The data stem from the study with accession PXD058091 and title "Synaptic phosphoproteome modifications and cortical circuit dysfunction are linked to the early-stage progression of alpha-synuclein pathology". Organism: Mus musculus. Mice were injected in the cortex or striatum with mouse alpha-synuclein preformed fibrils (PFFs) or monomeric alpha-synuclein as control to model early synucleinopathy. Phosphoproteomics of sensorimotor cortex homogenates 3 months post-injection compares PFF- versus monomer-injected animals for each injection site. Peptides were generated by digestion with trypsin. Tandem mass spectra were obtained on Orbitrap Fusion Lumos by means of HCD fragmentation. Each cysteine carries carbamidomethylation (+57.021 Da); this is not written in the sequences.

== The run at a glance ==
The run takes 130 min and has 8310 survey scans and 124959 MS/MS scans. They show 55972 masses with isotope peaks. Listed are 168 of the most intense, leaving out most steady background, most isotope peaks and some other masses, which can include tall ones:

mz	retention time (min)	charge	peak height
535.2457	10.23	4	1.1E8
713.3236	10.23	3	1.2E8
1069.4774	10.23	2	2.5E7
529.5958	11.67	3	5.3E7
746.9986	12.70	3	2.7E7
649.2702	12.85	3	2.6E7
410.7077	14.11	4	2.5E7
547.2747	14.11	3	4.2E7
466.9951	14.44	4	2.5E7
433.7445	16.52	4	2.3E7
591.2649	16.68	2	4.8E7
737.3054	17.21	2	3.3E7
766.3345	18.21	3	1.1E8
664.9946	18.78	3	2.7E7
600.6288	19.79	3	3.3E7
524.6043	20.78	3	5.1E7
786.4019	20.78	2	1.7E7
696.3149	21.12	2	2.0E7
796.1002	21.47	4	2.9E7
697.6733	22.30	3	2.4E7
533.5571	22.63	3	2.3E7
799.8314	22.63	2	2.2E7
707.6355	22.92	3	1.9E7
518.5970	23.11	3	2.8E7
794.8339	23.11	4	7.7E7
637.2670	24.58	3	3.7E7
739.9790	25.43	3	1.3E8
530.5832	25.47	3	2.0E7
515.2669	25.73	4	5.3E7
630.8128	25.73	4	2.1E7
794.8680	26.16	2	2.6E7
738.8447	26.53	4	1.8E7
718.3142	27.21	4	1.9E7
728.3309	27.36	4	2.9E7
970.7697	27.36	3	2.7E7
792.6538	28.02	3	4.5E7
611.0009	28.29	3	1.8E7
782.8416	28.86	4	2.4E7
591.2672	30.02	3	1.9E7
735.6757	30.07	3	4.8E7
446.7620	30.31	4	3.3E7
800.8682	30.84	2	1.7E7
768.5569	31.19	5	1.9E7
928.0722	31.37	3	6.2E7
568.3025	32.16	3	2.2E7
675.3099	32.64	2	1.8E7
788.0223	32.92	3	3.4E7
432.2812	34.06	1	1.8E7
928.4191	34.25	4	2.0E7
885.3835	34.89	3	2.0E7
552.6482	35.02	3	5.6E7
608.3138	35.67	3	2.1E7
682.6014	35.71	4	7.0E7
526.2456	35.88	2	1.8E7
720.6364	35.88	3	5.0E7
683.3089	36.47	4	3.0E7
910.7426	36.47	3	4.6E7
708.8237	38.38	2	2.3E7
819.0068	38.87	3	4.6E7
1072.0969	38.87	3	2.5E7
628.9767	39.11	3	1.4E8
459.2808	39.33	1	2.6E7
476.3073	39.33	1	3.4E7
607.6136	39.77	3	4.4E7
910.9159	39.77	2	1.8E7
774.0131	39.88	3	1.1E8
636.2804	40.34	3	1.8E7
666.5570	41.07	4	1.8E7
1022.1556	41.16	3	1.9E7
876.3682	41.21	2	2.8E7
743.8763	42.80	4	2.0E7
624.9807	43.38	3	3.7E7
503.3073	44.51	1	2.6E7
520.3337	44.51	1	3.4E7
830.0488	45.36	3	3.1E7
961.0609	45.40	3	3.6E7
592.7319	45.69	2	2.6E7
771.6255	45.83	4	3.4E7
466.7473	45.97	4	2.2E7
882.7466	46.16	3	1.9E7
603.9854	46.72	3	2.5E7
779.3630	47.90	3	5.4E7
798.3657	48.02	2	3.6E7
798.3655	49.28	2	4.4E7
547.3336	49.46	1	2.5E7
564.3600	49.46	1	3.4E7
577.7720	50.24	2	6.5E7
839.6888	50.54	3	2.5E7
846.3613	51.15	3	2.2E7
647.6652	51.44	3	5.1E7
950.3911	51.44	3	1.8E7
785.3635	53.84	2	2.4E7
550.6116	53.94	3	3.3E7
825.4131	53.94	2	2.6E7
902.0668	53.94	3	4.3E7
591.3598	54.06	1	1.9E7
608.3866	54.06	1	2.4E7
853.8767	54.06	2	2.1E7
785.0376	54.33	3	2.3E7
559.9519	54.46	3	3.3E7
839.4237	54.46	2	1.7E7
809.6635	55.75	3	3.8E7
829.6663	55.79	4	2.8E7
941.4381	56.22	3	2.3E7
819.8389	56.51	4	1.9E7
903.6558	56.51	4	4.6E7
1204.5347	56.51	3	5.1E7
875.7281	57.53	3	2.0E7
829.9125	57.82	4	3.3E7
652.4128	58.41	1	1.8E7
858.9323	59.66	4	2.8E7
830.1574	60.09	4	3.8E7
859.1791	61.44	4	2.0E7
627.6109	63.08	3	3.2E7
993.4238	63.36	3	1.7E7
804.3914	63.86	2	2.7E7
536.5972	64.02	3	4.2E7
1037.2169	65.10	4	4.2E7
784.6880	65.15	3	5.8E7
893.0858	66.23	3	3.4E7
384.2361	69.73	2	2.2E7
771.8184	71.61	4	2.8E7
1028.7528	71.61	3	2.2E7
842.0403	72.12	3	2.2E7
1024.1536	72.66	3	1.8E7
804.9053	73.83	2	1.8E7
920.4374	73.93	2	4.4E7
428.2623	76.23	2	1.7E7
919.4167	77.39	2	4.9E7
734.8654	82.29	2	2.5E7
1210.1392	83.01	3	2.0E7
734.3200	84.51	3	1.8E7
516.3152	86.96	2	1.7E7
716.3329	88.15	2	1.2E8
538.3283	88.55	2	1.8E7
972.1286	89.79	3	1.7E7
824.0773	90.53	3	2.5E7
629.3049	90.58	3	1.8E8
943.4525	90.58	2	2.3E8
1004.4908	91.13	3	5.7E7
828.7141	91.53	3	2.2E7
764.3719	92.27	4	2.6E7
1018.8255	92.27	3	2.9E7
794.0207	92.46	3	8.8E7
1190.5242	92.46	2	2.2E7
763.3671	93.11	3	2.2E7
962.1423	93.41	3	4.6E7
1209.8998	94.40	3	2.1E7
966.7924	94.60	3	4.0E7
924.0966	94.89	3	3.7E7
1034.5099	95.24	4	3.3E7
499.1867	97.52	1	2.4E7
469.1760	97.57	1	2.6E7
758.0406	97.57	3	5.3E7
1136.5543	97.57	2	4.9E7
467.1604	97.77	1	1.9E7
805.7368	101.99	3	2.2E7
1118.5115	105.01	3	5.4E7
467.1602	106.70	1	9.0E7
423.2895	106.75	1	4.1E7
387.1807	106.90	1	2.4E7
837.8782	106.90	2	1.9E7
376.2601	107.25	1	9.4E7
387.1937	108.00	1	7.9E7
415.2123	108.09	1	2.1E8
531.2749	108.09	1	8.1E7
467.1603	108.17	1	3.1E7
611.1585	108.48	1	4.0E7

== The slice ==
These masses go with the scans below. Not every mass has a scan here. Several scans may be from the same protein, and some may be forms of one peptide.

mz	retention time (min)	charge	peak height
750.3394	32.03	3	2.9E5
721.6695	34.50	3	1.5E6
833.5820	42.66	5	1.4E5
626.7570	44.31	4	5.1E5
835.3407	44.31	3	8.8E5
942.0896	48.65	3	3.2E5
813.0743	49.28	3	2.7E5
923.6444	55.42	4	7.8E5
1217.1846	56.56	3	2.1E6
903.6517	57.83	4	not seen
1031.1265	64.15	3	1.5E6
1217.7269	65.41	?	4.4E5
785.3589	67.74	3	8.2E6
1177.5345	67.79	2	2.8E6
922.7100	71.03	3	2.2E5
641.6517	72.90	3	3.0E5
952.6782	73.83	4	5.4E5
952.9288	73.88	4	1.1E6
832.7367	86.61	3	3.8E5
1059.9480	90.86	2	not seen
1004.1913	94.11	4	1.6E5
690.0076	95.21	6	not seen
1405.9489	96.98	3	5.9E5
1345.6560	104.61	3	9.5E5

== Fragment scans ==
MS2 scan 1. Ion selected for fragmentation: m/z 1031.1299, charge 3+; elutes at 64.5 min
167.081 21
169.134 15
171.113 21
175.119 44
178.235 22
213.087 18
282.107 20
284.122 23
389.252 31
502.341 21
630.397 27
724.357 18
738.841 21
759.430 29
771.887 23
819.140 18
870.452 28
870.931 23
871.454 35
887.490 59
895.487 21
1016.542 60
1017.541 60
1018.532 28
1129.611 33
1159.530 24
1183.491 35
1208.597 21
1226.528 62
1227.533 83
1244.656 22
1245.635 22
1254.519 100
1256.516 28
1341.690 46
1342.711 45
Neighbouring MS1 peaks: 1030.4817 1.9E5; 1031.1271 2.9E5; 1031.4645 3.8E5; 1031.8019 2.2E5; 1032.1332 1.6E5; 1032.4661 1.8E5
Candidate: YSEDSRETTGGAPTMS[+79.9663]PDLEQEQLTIR (0.80); else YSEDSRETTGGAPT[+79.9663]MSPDLEQEQLTIR (0.10)
The peaks do not settle the modification site.
Ions assigned, taking the likeliest candidate:
175.119: y1
213.087: int. PD
389.252: y3
502.341: y4
630.397: y5
759.430: y6
870.452: y7-17
887.490: y7
1016.542: y8
1017.541: y8 isotope
1129.611: y9
1183.491: b11
1226.528: a12
1227.533: a12 isotope
1244.656: y10
1254.519: b12
1341.690: y11

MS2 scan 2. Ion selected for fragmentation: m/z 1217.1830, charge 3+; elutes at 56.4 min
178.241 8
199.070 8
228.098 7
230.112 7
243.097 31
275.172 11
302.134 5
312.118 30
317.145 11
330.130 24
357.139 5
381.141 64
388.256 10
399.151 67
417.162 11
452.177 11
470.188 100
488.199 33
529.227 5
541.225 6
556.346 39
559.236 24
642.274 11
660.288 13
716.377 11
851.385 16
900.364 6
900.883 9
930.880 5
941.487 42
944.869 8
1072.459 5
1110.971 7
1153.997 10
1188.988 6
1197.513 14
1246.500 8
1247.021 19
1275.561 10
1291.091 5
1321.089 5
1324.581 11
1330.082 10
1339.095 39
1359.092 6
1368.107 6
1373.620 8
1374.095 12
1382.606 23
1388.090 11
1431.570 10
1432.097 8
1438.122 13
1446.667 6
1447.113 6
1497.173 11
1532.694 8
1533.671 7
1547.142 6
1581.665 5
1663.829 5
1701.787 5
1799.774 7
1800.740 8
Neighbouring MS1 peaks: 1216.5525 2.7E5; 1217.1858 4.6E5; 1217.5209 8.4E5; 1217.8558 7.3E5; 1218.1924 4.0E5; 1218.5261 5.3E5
Candidate: AESSAATQS[+79.9663]PSVSSSSSGAEPSALGGGGGS[+79.9663]PGACPALGAK (0.35); else AESSAAT[+79.9663]QSPSVSSSSSGAEPSALGGGGGS[+79.9663]PGACPALGAK (0.10); else AESS[+79.9663]AATQSPSVSSSSSGAEPSALGGGGGS[+79.9663]PGACPALGAK (0.05)
The peaks do not settle the modification site.
Ions assigned, taking the likeliest candidate:
275.172: y3
357.139: b4-18
388.256: y4
556.346: y6
716.377: y7
941.487: y10
1533.671: b17-98
1663.829: y20-98

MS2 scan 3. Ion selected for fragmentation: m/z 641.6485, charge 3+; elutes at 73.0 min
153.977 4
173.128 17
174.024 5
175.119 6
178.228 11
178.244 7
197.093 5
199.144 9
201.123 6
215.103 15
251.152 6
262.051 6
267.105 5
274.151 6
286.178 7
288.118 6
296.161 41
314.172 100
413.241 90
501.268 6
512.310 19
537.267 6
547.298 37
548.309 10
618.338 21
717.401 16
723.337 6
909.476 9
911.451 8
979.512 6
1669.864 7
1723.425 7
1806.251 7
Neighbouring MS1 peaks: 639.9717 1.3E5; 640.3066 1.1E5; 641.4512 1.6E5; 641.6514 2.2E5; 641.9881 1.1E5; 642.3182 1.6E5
Candidate: AASTLGS[+79.9663]PLEAQVAPGFAR (0.80)
Ions assigned:
175.119: y1
274.151: y5^2+
501.268: b6
547.298: y5
618.338: y6
717.401: y7
909.476: b10-98

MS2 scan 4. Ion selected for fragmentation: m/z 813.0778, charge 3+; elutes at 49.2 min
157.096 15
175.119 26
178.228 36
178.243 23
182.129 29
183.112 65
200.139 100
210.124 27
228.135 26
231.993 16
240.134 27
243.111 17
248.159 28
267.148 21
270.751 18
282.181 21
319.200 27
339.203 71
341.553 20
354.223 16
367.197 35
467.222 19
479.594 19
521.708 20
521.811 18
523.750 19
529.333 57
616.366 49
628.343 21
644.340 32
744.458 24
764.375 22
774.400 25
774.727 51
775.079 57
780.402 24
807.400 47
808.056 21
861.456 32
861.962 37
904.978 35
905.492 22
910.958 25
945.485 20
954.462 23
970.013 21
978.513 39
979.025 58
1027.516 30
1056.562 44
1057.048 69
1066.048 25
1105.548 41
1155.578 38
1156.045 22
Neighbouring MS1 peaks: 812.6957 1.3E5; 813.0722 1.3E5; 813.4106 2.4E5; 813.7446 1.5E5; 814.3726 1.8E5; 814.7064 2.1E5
Candidate: QVGVFSPARS[+79.9663]PGTEEAKSPLATK (0.65); else QVGVFS[+79.9663]PARSPGTEEAKSPLATK (0.10); else QVGVFSPARSPGT[+79.9663]EEAKSPLATK (0.10)
The peaks do not settle the modification site.
Ions assigned, taking the likeliest candidate:
200.139: a2
210.124: b2-18
228.135: b2
248.159: y2
267.148: b3-18
282.181: int. PLA
319.200: y3
367.197: b4-17
529.333: y5
616.366: y6
744.458: y7
780.402: prec-98^3+
807.400: prec-17^3+
861.456: y17-98^2+
861.962: y17-98^2+ isotope
904.978: y18-98^2+
978.513: y19-98^2+
1027.516: y19^2+
1056.562: y10-17
1105.548: y21^2+

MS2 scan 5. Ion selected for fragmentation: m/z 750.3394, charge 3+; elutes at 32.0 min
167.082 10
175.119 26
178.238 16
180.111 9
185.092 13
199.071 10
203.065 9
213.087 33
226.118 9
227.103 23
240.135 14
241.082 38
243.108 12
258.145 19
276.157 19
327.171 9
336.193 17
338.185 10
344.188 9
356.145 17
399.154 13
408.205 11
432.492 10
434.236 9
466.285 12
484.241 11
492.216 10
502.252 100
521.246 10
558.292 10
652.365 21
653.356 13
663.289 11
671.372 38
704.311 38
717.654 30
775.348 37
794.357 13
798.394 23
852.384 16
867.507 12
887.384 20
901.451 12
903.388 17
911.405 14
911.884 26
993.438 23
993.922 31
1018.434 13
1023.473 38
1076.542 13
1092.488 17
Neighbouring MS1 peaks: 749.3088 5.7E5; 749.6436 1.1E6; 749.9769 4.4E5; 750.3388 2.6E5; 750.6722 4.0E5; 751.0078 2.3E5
Candidate: [+42.0106]-SELNTKT[+79.9663]PPAANQASDPEEK (0.55); else [+42.0106]-S[+79.9663]ELNTKTPPAANQASDPEEK (0.15); else [+42.0106]-SELNT[+79.9663]KTPPAANQASDPEEK (0.15)
The peaks do not settle the modification site.
Ions assigned, taking the likeliest candidate:
240.135: int. PAA
241.082: b2-18
258.145: y2-18
276.157: y2
356.145: int. PEE
484.241: y4-18
502.252: y4
704.311: y6
775.348: y7
798.394: b7-98
993.438: b8

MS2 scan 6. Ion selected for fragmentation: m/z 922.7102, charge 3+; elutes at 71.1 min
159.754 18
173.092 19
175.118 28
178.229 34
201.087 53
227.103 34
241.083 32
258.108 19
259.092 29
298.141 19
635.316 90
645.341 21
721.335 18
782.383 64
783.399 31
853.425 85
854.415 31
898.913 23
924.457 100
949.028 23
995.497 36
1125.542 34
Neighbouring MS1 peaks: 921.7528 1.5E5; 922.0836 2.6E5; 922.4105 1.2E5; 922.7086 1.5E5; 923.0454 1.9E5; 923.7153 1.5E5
Candidate: AQNS[+79.9663]TDSAAEEEEEAEAAAFPEAYR (0.40); else AQNSTDS[+79.9663]AAEEEEEAEAAAFPEAYR (0.30); else AQNST[+79.9663]DSAAEEEEEAEAAAFPEAYR (0.15)
The peaks do not settle the modification site.
Ions assigned, taking the likeliest candidate:
173.092: int. AE-28
175.118: y1
201.087: int. AE
227.103: int. PE
241.083: int. EE-18
259.092: int. EE
298.141: int. PEA
635.316: y5
782.383: y6
853.425: y7
924.457: y8
995.497: y9

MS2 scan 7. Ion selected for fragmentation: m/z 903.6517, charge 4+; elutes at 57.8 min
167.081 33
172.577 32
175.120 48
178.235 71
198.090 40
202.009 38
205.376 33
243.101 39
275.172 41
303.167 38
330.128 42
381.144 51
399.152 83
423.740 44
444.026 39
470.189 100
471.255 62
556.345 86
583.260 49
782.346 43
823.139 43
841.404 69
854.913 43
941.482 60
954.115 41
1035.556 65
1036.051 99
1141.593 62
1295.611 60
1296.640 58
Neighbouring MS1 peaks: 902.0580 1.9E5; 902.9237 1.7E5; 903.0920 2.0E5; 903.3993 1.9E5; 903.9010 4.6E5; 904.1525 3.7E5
Candidate: [+42.0106]-AESSAATQS[+79.9663]PSVSSSSSGAEPSALGGGGGSPGACPALGAK (0.25); else [+42.0106]-AESSAATQSPSVSSSSSGAEPSALGGGGGS[+79.9663]PGACPALGAK (0.20); else [+42.0106]-AESS[+79.9663]AATQSPSVSSSSSGAEPSALGGGGGSPGACPALGAK (0.05)
The peaks do not settle the modification site.
Ions assigned, taking the likeliest candidate:
243.101: b2
275.172: y3
330.128: b3
399.152: b4-18
470.189: b5-18
471.255: y10^2+
556.345: y6
841.404: y20^2+
941.482: y10
1295.611: y16-18

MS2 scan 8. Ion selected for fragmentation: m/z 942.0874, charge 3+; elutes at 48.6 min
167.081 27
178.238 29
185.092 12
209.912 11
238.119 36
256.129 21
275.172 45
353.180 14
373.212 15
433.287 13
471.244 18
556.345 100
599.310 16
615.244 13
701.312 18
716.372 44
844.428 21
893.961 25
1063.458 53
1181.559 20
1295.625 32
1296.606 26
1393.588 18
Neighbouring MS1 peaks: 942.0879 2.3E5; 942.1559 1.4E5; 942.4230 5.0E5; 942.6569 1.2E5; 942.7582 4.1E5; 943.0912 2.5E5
Candidate: SPSVSSSSSGAEPSALGGGGGS[+79.9663]PGACPALGAK (0.90)
Ions assigned:
167.081: b2-18
185.092: b2
238.119: int. PSA-18
256.129: int. PSA
275.172: y3
353.180: b4-18
471.244: y10^2+
556.345: y6
701.312: b8-18
716.372: y7
844.428: y9
1063.458: b12
1181.559: y14-98
1295.625: y16-98
1393.588: y16

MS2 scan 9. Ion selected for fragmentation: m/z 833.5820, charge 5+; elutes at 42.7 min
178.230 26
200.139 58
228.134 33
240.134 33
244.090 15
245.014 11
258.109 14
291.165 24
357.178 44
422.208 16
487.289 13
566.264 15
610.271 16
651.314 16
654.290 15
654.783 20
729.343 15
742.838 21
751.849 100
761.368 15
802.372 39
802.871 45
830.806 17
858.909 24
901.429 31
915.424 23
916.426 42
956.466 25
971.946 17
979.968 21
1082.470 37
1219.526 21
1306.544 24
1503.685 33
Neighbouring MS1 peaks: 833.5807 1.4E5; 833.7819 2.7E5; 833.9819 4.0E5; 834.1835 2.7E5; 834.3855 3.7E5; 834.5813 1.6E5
Candidate: NIEKPTGTDPAGRDS[+79.9663]PIQSCQDLTPVSHSQSETQMGSK (0.85)
Ions assigned:
200.139: a2
228.134: b2
244.090: int. QD
291.165: y3
357.178: b3
422.208: y4
610.271: y11^2+
651.314: y6
742.838: y14-18^2+
751.849: y14^2+
761.368: b15-98^2+
802.372: y15^2+
802.871: y15^2+ isotope
858.909: y16^2+
915.424: b17^2+
916.426: y17^2+
956.466: b9
971.946: y18-17^2+
1082.470: y10
1219.526: y11

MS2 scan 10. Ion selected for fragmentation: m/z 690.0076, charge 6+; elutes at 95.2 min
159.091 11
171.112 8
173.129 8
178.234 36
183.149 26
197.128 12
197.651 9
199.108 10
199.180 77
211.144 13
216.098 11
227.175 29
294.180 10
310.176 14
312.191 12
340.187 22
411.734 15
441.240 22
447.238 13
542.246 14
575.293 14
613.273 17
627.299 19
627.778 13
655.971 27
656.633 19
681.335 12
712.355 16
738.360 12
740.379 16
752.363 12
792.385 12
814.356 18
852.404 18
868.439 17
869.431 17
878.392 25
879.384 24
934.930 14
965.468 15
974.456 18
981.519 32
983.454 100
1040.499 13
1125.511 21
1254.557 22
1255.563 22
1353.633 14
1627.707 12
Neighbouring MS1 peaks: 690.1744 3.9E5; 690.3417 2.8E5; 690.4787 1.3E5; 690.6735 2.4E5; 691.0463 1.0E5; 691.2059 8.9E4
Candidate: IIPTLEEGLQLPS[+79.9663]PTATSQLPLESDAVECLNYQHYK (0.55); else IIPTLEEGLQLPSPTATS[+79.9663]QLPLESDAVECLNYQHYK (0.10); else IIPT[+79.9663]LEEGLQLPSPTATSQLPLESDAVECLNYQHYK (0.10); else IIPTLEEGLQLPSPT[+79.9663]ATSQLPLESDAVECLNYQHYK (0.05)
The peaks do not settle the modification site.
Ions assigned, taking the likeliest candidate:
171.112: int. GL
183.149: int. IP-28
199.108: int. PT
199.180: a2
211.144: int. IP
216.098: int. SQ
227.175: b2
294.180: int. IPT-18
310.176: y2
312.191: int. IPT
340.187: int. PLE
447.238: y3
542.246: int. PLESD
575.293: y4
627.299: int. PTLEEG
627.778: y9^2+
655.971: y16^3+
738.360: y5
852.404: y6
878.392: y14^2+
934.930: y15^2+
965.468: y7
974.456: y16-18^2+
983.454: y16^2+
1125.511: y8
1254.557: y9
1255.563: y9 isotope
1353.633: y10

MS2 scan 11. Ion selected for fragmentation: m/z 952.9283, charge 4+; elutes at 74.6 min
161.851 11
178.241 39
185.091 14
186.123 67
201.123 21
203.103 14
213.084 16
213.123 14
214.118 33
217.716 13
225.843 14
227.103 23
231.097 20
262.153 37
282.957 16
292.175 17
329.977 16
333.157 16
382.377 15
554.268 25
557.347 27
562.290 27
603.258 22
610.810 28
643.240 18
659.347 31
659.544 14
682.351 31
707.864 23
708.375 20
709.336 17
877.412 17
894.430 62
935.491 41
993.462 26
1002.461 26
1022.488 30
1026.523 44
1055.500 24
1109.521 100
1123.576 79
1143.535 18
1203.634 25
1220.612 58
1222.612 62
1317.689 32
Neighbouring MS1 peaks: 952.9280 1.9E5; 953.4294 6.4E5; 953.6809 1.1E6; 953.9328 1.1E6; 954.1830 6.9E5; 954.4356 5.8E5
Candidate: not identified

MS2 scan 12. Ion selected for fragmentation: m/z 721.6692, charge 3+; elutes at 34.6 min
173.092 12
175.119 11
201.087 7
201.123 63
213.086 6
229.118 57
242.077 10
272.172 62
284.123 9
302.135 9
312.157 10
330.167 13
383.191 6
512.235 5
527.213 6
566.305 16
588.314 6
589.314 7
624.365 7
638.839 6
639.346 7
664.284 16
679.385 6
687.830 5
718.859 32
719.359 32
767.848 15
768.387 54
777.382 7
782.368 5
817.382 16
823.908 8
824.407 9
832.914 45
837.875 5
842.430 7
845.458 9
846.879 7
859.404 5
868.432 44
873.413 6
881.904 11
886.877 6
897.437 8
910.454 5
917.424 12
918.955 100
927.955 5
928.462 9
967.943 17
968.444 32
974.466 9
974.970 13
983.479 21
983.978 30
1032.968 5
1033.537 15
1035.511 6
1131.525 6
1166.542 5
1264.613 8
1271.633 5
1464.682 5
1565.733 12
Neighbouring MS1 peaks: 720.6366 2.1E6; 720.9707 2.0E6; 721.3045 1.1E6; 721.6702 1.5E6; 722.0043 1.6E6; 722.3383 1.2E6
Candidate: VETAEVCSRPQELPQS[+79.9663]PR (0.99)
Ions assigned:
173.092: int. TA
175.119: y1
201.087: int. AE
201.123: a2
229.118: b2
272.172: y2
284.123: y4^2+
302.135: int. ETA
312.157: b3-18
330.167: b3
383.191: b4-18
512.235: b5-18
566.305: y5-98
638.839: y11-98^2+
639.346: y11-98^2+ isotope
664.284: y5
679.385: y6-98
687.830: y11^2+
718.859: y12-98^2+
719.359: y12-98^2+ isotope
767.848: y12^2+
768.387: y13-98^2+
817.382: y13^2+
832.914: y14-98^2+
868.432: y15-98^2+
881.904: y14^2+
897.437: b16-98^2+
917.424: y15^2+
918.955: y16-98^2+
967.943: y16^2+
968.444: y16^2+ isotope
983.479: y17-98^2+
983.978: y17-98^2+ isotope
1033.537: y9-98
1131.525: y9

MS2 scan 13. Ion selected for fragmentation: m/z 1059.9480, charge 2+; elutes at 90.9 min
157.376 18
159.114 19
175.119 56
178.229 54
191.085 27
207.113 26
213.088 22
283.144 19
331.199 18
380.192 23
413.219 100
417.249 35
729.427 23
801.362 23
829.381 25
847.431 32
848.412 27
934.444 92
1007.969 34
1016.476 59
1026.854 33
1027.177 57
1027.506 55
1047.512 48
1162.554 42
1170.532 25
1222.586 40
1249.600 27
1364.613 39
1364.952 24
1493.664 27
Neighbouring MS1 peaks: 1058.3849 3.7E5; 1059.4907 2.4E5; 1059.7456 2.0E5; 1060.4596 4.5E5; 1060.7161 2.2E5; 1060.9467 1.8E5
Candidate: [-17.0265]-QLSFS[+79.9663]EDSDLSSDDILER (0.50); else [-17.0265]-QLS[+79.9663]FSEDSDLSSDDILER (0.45)
The peaks do not settle the modification site.
Ions assigned, taking the likeliest candidate:
175.119: y1
207.113: b2-18
417.249: y3
847.431: y7
934.444: y8
1047.512: y9
1162.554: y10
1249.600: y11
1364.613: y12
1493.664: y13

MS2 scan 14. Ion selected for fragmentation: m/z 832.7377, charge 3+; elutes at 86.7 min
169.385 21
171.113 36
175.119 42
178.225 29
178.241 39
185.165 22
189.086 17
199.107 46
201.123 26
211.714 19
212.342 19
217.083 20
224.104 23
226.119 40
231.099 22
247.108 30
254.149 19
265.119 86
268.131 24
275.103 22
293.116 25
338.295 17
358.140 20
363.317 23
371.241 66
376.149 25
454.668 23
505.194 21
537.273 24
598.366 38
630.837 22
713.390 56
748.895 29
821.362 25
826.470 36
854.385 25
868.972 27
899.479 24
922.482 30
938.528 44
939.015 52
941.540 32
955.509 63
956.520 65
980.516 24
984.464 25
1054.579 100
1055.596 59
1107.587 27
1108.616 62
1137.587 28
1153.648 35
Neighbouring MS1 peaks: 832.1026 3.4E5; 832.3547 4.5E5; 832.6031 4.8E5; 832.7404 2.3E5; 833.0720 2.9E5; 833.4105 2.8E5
Candidate: EYTEAS[+79.9663]PLEDKVVELDNIPVR (0.90); else EYT[+79.9663]EASPLEDKVVELDNIPVR (0.05)
The peaks do not settle the modification site.
Ions assigned, taking the likeliest candidate:
175.119: y1
265.119: a2
275.103: b2-18
293.116: b2
371.241: y3
376.149: b3-18
505.194: b4-18
598.366: y5
713.390: y6
826.470: y7
938.528: y17-98^2+
955.509: y8
956.520: y8 isotope
1054.579: y9
1153.648: y10

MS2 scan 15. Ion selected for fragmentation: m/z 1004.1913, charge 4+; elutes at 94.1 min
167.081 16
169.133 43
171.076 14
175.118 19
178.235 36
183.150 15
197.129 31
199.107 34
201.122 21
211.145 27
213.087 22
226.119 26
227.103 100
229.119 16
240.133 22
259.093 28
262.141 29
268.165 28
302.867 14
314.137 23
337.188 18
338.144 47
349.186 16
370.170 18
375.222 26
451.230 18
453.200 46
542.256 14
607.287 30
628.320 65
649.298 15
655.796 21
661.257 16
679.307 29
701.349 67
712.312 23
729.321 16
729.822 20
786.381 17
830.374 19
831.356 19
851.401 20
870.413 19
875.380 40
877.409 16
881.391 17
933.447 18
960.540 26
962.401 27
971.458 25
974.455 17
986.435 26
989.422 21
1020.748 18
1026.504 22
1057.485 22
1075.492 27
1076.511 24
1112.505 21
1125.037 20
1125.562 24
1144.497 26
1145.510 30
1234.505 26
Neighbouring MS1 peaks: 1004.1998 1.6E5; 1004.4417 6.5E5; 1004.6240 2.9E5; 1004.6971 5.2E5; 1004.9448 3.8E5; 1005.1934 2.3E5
Candidate: AEHICTYSLS[+79.9663]PSELPVASVEKDS[+79.9663]PES[+79.9663]PFEVIIDK (0.50); else AEHICTYSLS[+79.9663]PSELPVAS[+79.9663]VEKDSPES[+79.9663]PFEVIIDK (0.15); else AEHICTYSLSPS[+79.9663]ELPVASVEKDS[+79.9663]PES[+79.9663]PFEVIIDK (0.10); else AEHICTYSLS[+79.9663]PSELPVAS[+79.9663]VEKDS[+79.9663]PESPFEVIIDK (0.10)
The peaks do not settle the modification site.
Ions assigned, taking the likeliest candidate:
226.119: b4^2+
262.141: y2
268.165: int. PVA
314.137: int. PSE
338.144: b3
375.222: y3
451.230: b4
628.320: y11-98^2+
661.257: b11-18^2+
712.312: b6
729.321: b13-98^2+
729.822: b13-98^2+ isotope
875.380: b7
960.540: y8
962.401: b8
986.435: y33^4+
1057.485: b9-18
1075.492: b9
1144.497: b10-98
1145.510: b10-98 isotope

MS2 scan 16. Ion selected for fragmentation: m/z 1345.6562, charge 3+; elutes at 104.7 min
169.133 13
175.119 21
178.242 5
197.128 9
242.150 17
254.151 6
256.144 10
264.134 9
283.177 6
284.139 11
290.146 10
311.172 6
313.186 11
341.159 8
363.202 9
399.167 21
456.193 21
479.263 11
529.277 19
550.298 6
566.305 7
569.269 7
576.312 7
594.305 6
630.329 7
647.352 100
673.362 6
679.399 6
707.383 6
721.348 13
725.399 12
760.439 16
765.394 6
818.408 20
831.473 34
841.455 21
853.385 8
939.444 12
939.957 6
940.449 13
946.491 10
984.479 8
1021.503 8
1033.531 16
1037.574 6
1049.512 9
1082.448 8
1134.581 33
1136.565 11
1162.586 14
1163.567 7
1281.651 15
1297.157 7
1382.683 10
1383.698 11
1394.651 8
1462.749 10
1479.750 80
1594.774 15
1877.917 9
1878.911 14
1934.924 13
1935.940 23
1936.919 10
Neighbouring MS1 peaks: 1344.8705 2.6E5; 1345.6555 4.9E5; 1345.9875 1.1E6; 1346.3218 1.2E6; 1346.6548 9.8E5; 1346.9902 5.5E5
Candidate: LQAPS[+79.9663]PPPAPVGSDPWGGPVLGPWDPTFTSDALPFLDR (0.98)
Ions assigned:
169.133: int. PV-28
175.119: y1
197.128: int. PV
242.150: b2
254.151: int. PVG
256.144: int. PW-28
284.139: int. PW
290.146: y2
311.172: int. GGPV
313.186: b3
341.159: int. PWG
363.202: int. PPPA
399.167: int. DPW
479.263: b5-98
550.298: y4
576.312: b6-98
594.305: int. PWGGPV
630.329: y5-17
647.352: y5
673.362: b7-98
760.439: y6
831.473: y7
841.455: b9-98
939.444: b9
940.449: b9 isotope
946.491: y8
1033.531: y9
1037.574: b11-98
1134.581: y10
1281.651: y11
1382.683: y12
1394.651: b14
1479.750: y13
1594.774: y14
1877.917: y16
1878.911: y16 isotope
1934.924: y17
1935.940: y17 isotope

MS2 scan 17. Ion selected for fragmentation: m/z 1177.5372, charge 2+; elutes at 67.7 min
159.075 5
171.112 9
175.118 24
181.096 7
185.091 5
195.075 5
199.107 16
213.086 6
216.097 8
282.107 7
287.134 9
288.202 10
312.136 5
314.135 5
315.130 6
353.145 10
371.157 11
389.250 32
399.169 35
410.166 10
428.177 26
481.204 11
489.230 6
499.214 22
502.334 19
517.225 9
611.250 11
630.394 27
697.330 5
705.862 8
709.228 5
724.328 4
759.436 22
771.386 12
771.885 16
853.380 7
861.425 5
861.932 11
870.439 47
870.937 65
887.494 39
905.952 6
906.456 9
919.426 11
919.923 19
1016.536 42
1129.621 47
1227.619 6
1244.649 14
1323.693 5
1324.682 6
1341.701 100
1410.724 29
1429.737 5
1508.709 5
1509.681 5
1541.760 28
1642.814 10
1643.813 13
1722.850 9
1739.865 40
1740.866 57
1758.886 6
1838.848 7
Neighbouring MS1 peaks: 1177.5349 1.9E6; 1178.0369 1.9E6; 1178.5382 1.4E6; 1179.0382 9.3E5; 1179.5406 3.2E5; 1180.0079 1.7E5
Candidate: ETTGGAPTMS[+79.9663]PDLEQEQLTIR (0.99)
Ions assigned:
159.075: int. TG
171.112: int. PT-28
175.118: y1
181.096: int. PT-18
199.107: int. PT
213.086: b2-18
216.097: int. TGG
287.134: int. TGGA
288.202: y2
314.135: b3-18
371.157: b4-18
389.250: y3
428.177: b5-18
489.230: a6
499.214: b6-18
502.334: y4
517.225: b6
630.394: y5
705.862: y12-98^2+
709.228: int. PTMS[+79.9663]PD
759.436: y6
771.386: y13-98^2+
771.885: y13-98^2+ isotope
870.439: y15-98^2+
870.937: y15-98^2+ isotope
887.494: y7
905.952: y16-98^2+
906.456: y16-98^2+ isotope
919.426: y15^2+
919.923: y15^2+ isotope
1016.536: y8
1129.621: y9
1227.619: y10-17
1244.649: y10
1323.693: y11-18
1324.682: y11-17
1341.701: y11
1410.724: y12-98
1508.709: y12
1541.760: y13-98
1642.814: y14-98
1643.813: y14-98 isotope
1739.865: y15-98
1740.866: y15-98 isotope

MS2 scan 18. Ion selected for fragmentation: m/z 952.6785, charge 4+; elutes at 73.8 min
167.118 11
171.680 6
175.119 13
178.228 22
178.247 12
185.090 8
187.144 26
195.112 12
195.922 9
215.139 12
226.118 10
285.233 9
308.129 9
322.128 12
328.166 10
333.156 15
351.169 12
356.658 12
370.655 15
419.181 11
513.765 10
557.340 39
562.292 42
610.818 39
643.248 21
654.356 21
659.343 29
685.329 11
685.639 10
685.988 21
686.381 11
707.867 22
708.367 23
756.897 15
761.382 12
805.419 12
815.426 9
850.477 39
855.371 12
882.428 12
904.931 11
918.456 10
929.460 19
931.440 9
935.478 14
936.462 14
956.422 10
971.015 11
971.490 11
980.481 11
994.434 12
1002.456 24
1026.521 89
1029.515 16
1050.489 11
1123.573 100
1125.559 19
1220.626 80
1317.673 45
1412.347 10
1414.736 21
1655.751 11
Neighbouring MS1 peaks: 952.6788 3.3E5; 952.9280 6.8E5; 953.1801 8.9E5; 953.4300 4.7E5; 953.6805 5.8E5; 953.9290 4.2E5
Candidate: TLGS[+79.9663]QSFNTSDSTMLTPPSS[+79.9663]PPPPPPPNEEPATLR (0.10); else TLGSQSFNTSDSTMLT[+79.9663]PPSS[+79.9663]PPPPPPPNEEPATLR (0.10); else TLGSQS[+79.9663]FNTSDSTMLTPPSS[+79.9663]PPPPPPPNEEPATLR (0.05); else TLGS[+79.9663]QSFNTSDSTMLT[+79.9663]PPSSPPPPPPPNEEPATLR (0.05)
The peaks do not settle the modification site.
Ions assigned, taking the likeliest candidate:
167.118: int. PP-28
175.119: y1
185.090: int. PS
187.144: a2
195.112: int. PP
215.139: b2
513.765: y9^2+
557.340: y5
562.292: y10^2+
610.818: y11^2+
643.248: int. PPSS[+79.9663]PP
659.343: y12^2+
686.381: y6
707.867: y13^2+
708.367: y13^2+ isotope
815.426: y7
929.460: y8
1026.521: y9
1123.573: y10
1220.626: y11
1317.673: y12
1414.736: y13

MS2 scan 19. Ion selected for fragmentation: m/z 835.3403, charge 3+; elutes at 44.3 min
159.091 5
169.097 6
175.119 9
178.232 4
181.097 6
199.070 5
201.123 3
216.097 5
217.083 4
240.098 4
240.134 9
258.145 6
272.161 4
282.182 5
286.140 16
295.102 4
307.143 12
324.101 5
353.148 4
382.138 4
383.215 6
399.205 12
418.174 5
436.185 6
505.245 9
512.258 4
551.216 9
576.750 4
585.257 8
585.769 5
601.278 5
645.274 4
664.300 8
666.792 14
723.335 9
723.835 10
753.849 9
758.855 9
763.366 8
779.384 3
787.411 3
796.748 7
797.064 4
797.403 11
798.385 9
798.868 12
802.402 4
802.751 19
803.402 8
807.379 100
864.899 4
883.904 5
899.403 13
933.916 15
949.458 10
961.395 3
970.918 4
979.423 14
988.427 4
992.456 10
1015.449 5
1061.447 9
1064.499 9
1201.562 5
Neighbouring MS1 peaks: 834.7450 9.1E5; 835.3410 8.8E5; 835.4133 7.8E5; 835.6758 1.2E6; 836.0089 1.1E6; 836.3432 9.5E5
Candidate: GDIYCS[+79.9663]DPALYCPDEREHAR (0.98)
Ions assigned:
169.097: int. PA
175.119: y1
258.145: a3
282.182: int. PAL
286.140: b3
324.101: int. YC
383.215: y3
399.205: y6^2+
505.245: y8^2+
512.258: y4
576.750: y9-17^2+
585.257: y9^2+
666.792: y10^2+
723.335: y11^2+
723.835: y11^2+ isotope
758.855: y12^2+
779.384: y6-18
797.403: y6
798.868: y13-17^2+
807.379: y13^2+
864.899: y14^2+
899.403: y15-98^2+
979.423: y16-98^2+
992.456: y8-17

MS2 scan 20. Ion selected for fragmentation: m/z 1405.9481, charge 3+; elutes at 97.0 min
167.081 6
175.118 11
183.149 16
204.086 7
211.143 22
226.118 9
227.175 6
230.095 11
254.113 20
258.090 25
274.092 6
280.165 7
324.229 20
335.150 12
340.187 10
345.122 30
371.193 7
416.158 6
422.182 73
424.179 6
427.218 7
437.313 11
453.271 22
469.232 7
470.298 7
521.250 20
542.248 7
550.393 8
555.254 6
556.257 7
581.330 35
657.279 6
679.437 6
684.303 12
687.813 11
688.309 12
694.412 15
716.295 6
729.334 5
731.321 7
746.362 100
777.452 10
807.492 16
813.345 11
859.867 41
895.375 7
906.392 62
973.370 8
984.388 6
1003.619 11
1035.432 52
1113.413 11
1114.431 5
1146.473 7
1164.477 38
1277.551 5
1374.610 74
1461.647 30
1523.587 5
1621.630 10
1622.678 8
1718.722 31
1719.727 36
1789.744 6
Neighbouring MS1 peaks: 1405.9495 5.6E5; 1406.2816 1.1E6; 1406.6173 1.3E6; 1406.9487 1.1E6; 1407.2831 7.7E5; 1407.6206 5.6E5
Candidate: LIPLLEQPVTEDDS[+79.9663]EEEFFDAPCSPLEECPQVSCR (0.55); else LIPLLEQPVT[+79.9663]EDDSEEEFFDAPCSPLEECPQVSCR (0.40)
The peaks do not settle the modification site.
Ions assigned, taking the likeliest candidate:
175.118: y1
183.149: int. IP-28
211.143: int. IP
226.118: int. QP
227.175: b2
230.095: int. PC-28
258.090: int. PC
324.229: b3
335.150: y2
340.187: int. PLE
345.122: int. PCS
371.193: int. LEQ
416.158: int. APCS
422.182: y3
427.218: int. PVTE
437.313: b4
453.271: int. PLLE
469.232: int. PLEE
521.250: y4
542.248: int. PVTED
550.393: b5
581.330: int. PLLEQ
679.437: b6
684.303: int. PCSPLE
687.813: y11^2+
688.309: y11^2+ isotope
729.334: y6-17
731.321: y12^2+
746.362: y6
807.492: b7
859.867: y14^2+
895.375: y15^2+
906.392: y7
1003.619: b9
1035.432: y8
1146.473: y9-18
1164.477: y9
1277.551: y10
1374.610: y11
1461.647: y12
1718.722: y14
1719.727: y14 isotope
1789.744: y15

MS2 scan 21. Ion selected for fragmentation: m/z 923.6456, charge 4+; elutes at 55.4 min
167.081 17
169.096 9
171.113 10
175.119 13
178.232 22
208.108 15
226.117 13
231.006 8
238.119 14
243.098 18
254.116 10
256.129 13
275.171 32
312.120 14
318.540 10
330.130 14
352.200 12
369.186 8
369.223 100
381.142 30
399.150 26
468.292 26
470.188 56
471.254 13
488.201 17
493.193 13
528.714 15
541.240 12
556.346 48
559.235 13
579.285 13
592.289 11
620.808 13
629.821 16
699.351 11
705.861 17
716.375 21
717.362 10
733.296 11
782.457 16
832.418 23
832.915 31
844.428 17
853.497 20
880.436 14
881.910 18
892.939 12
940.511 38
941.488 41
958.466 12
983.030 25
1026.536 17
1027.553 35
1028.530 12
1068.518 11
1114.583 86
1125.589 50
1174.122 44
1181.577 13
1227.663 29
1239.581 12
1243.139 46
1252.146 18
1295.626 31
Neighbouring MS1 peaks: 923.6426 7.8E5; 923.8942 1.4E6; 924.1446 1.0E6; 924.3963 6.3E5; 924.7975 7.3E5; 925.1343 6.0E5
Candidate: [+42.0106]-AESSAATQS[+79.9663]PSVSSSSSGAEPSALGGGGGS[+79.9663]PGACPALGAK (0.30); else [+42.0106]-AESSAATQS[+79.9663]PSVSSSSSGAEPS[+79.9663]ALGGGGGSPGACPALGAK (0.20)
The peaks do not settle the modification site.
Ions assigned, taking the likeliest candidate:
226.117: int. PGA
238.119: int. PSA-18
243.098: b2
256.129: int. PSA
275.171: y3
312.120: b3-18
330.130: b3
399.150: b4-18
470.188: b5-18
471.254: y10^2+
488.201: b5
556.346: y6
559.235: b6
699.351: y7-17
716.375: y7
832.418: y20-98^2+
832.915: y20-98^2+ isotope
844.428: y9
941.488: y10
1181.577: y14-98
1295.626: y16-98

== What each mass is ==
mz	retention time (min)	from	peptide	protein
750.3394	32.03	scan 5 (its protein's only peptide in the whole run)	[+42.0106]-SELNTKT[+79.9663]PPAANQASDPEEK (site uncertain)	Pcp4l1 (rests on one peptide)
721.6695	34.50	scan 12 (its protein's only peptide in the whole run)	VETAEVCSRPQELPQS[+79.9663]PR	Mindy1 (rests on one peptide)
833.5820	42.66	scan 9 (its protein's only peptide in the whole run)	NIEKPTGTDPAGRDS[+79.9663]PIQSCQDLTPVSHSQSETQMGSK	Dcc (rests on one peptide)
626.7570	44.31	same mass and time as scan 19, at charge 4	GDIYCS[+79.9663]DPALYCPDEREHAR	Begain
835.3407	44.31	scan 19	GDIYCS[+79.9663]DPALYCPDEREHAR	Begain
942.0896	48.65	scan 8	SPSVSSSSSGAEPSALGGGGGS[+79.9663]PGACPALGAK	Rtn3
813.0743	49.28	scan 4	QVGVFSPARS[+79.9663]PGTEEAKSPLATK (site uncertain)	Mical3
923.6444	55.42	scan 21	[+42.0106]-AESSAATQS[+79.9663]PSVSSSSSGAEPSALGGGGGS[+79.9663]PGACPALGAK (only a guess)	Rtn3, if the peptide is right
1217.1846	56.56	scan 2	AESSAATQS[+79.9663]PSVSSSSSGAEPSALGGGGGS[+79.9663]PGACPALGAK (only a guess)	Rtn3, if the peptide is right
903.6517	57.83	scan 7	[+42.0106]-AESSAATQS[+79.9663]PSVSSSSSGAEPSALGGGGGSPGACPALGAK (only a guess)	Rtn3, if the peptide is right
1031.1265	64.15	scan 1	YSEDSRETTGGAPTMS[+79.9663]PDLEQEQLTIR (site uncertain)	Rtn3
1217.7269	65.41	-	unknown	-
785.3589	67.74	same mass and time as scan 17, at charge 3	ETTGGAPTMS[+79.9663]PDLEQEQLTIR	Rtn3
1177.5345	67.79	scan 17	ETTGGAPTMS[+79.9663]PDLEQEQLTIR	Rtn3
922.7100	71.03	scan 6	AQNS[+79.9663]TDSAAEEEEEAEAAAFPEAYR (site uncertain)	Begain
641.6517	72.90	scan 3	AASTLGS[+79.9663]PLEAQVAPGFAR (uncertain)	Begain, if the peptide is right
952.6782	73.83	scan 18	TLGS[+79.9663]QSFNTSDSTMLTPPSS[+79.9663]PPPPPPPNEEPATLR (only a guess)	Mical3, if the peptide is right
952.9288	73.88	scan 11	unknown	-
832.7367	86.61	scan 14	EYTEAS[+79.9663]PLEDKVVELDNIPVR (site uncertain)	Vps13a
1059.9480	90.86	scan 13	[-17.0265]-QLSFS[+79.9663]EDSDLSSDDILER (site uncertain)	Mical3
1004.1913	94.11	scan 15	AEHICTYSLS[+79.9663]PSELPVASVEKDS[+79.9663]PES[+79.9663]PFEVIIDK (only a guess)	Rtn3, if the peptide is right
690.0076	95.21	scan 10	IIPTLEEGLQLPS[+79.9663]PTATSQLPLESDAVECLNYQHYK (site uncertain)	Hnrnpk
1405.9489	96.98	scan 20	LIPLLEQPVTEDDS[+79.9663]EEEFFDAPCSPLEECPQVSCR (site uncertain)	Vps13a
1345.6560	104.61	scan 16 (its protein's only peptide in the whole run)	LQAPS[+79.9663]PPPAPVGSDPWGGPVLGPWDPTFTSDALPFLDR	Zfr2 (rests on one peptide)

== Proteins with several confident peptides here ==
- Scans 1, 8 and 17: 3 peptides of Reticulon-3 (Rtn3, Q9ES97). These scans cover residues 10-41 and 658-684 of its 964 residues. Scans 2, 7, 15 and 21 may belong here too.
- Scans 4 and 13: 2 peptides of [F-actin]-monooxygenase MICAL3 (Mical3, Q8CJ19). These scans cover residues 1162-1184 and 1781-1798 of its 1993 residues. Scan 18 may belong here too.
- Scans 6 and 19: 2 peptides of Brain-enriched guanylate kinase-associated protein (Begain, Q68EF6). These scans cover residues 224-243 and 259-283 of its 600 residues. Scan 3 may belong here too.
- Scans 14 and 20: 2 peptides of Intermembrane lipid transfer protein VPS13A (Vps13a, Q5H8C4). These scans cover residues 822-856 and 2576-2596 of its 3166 residues.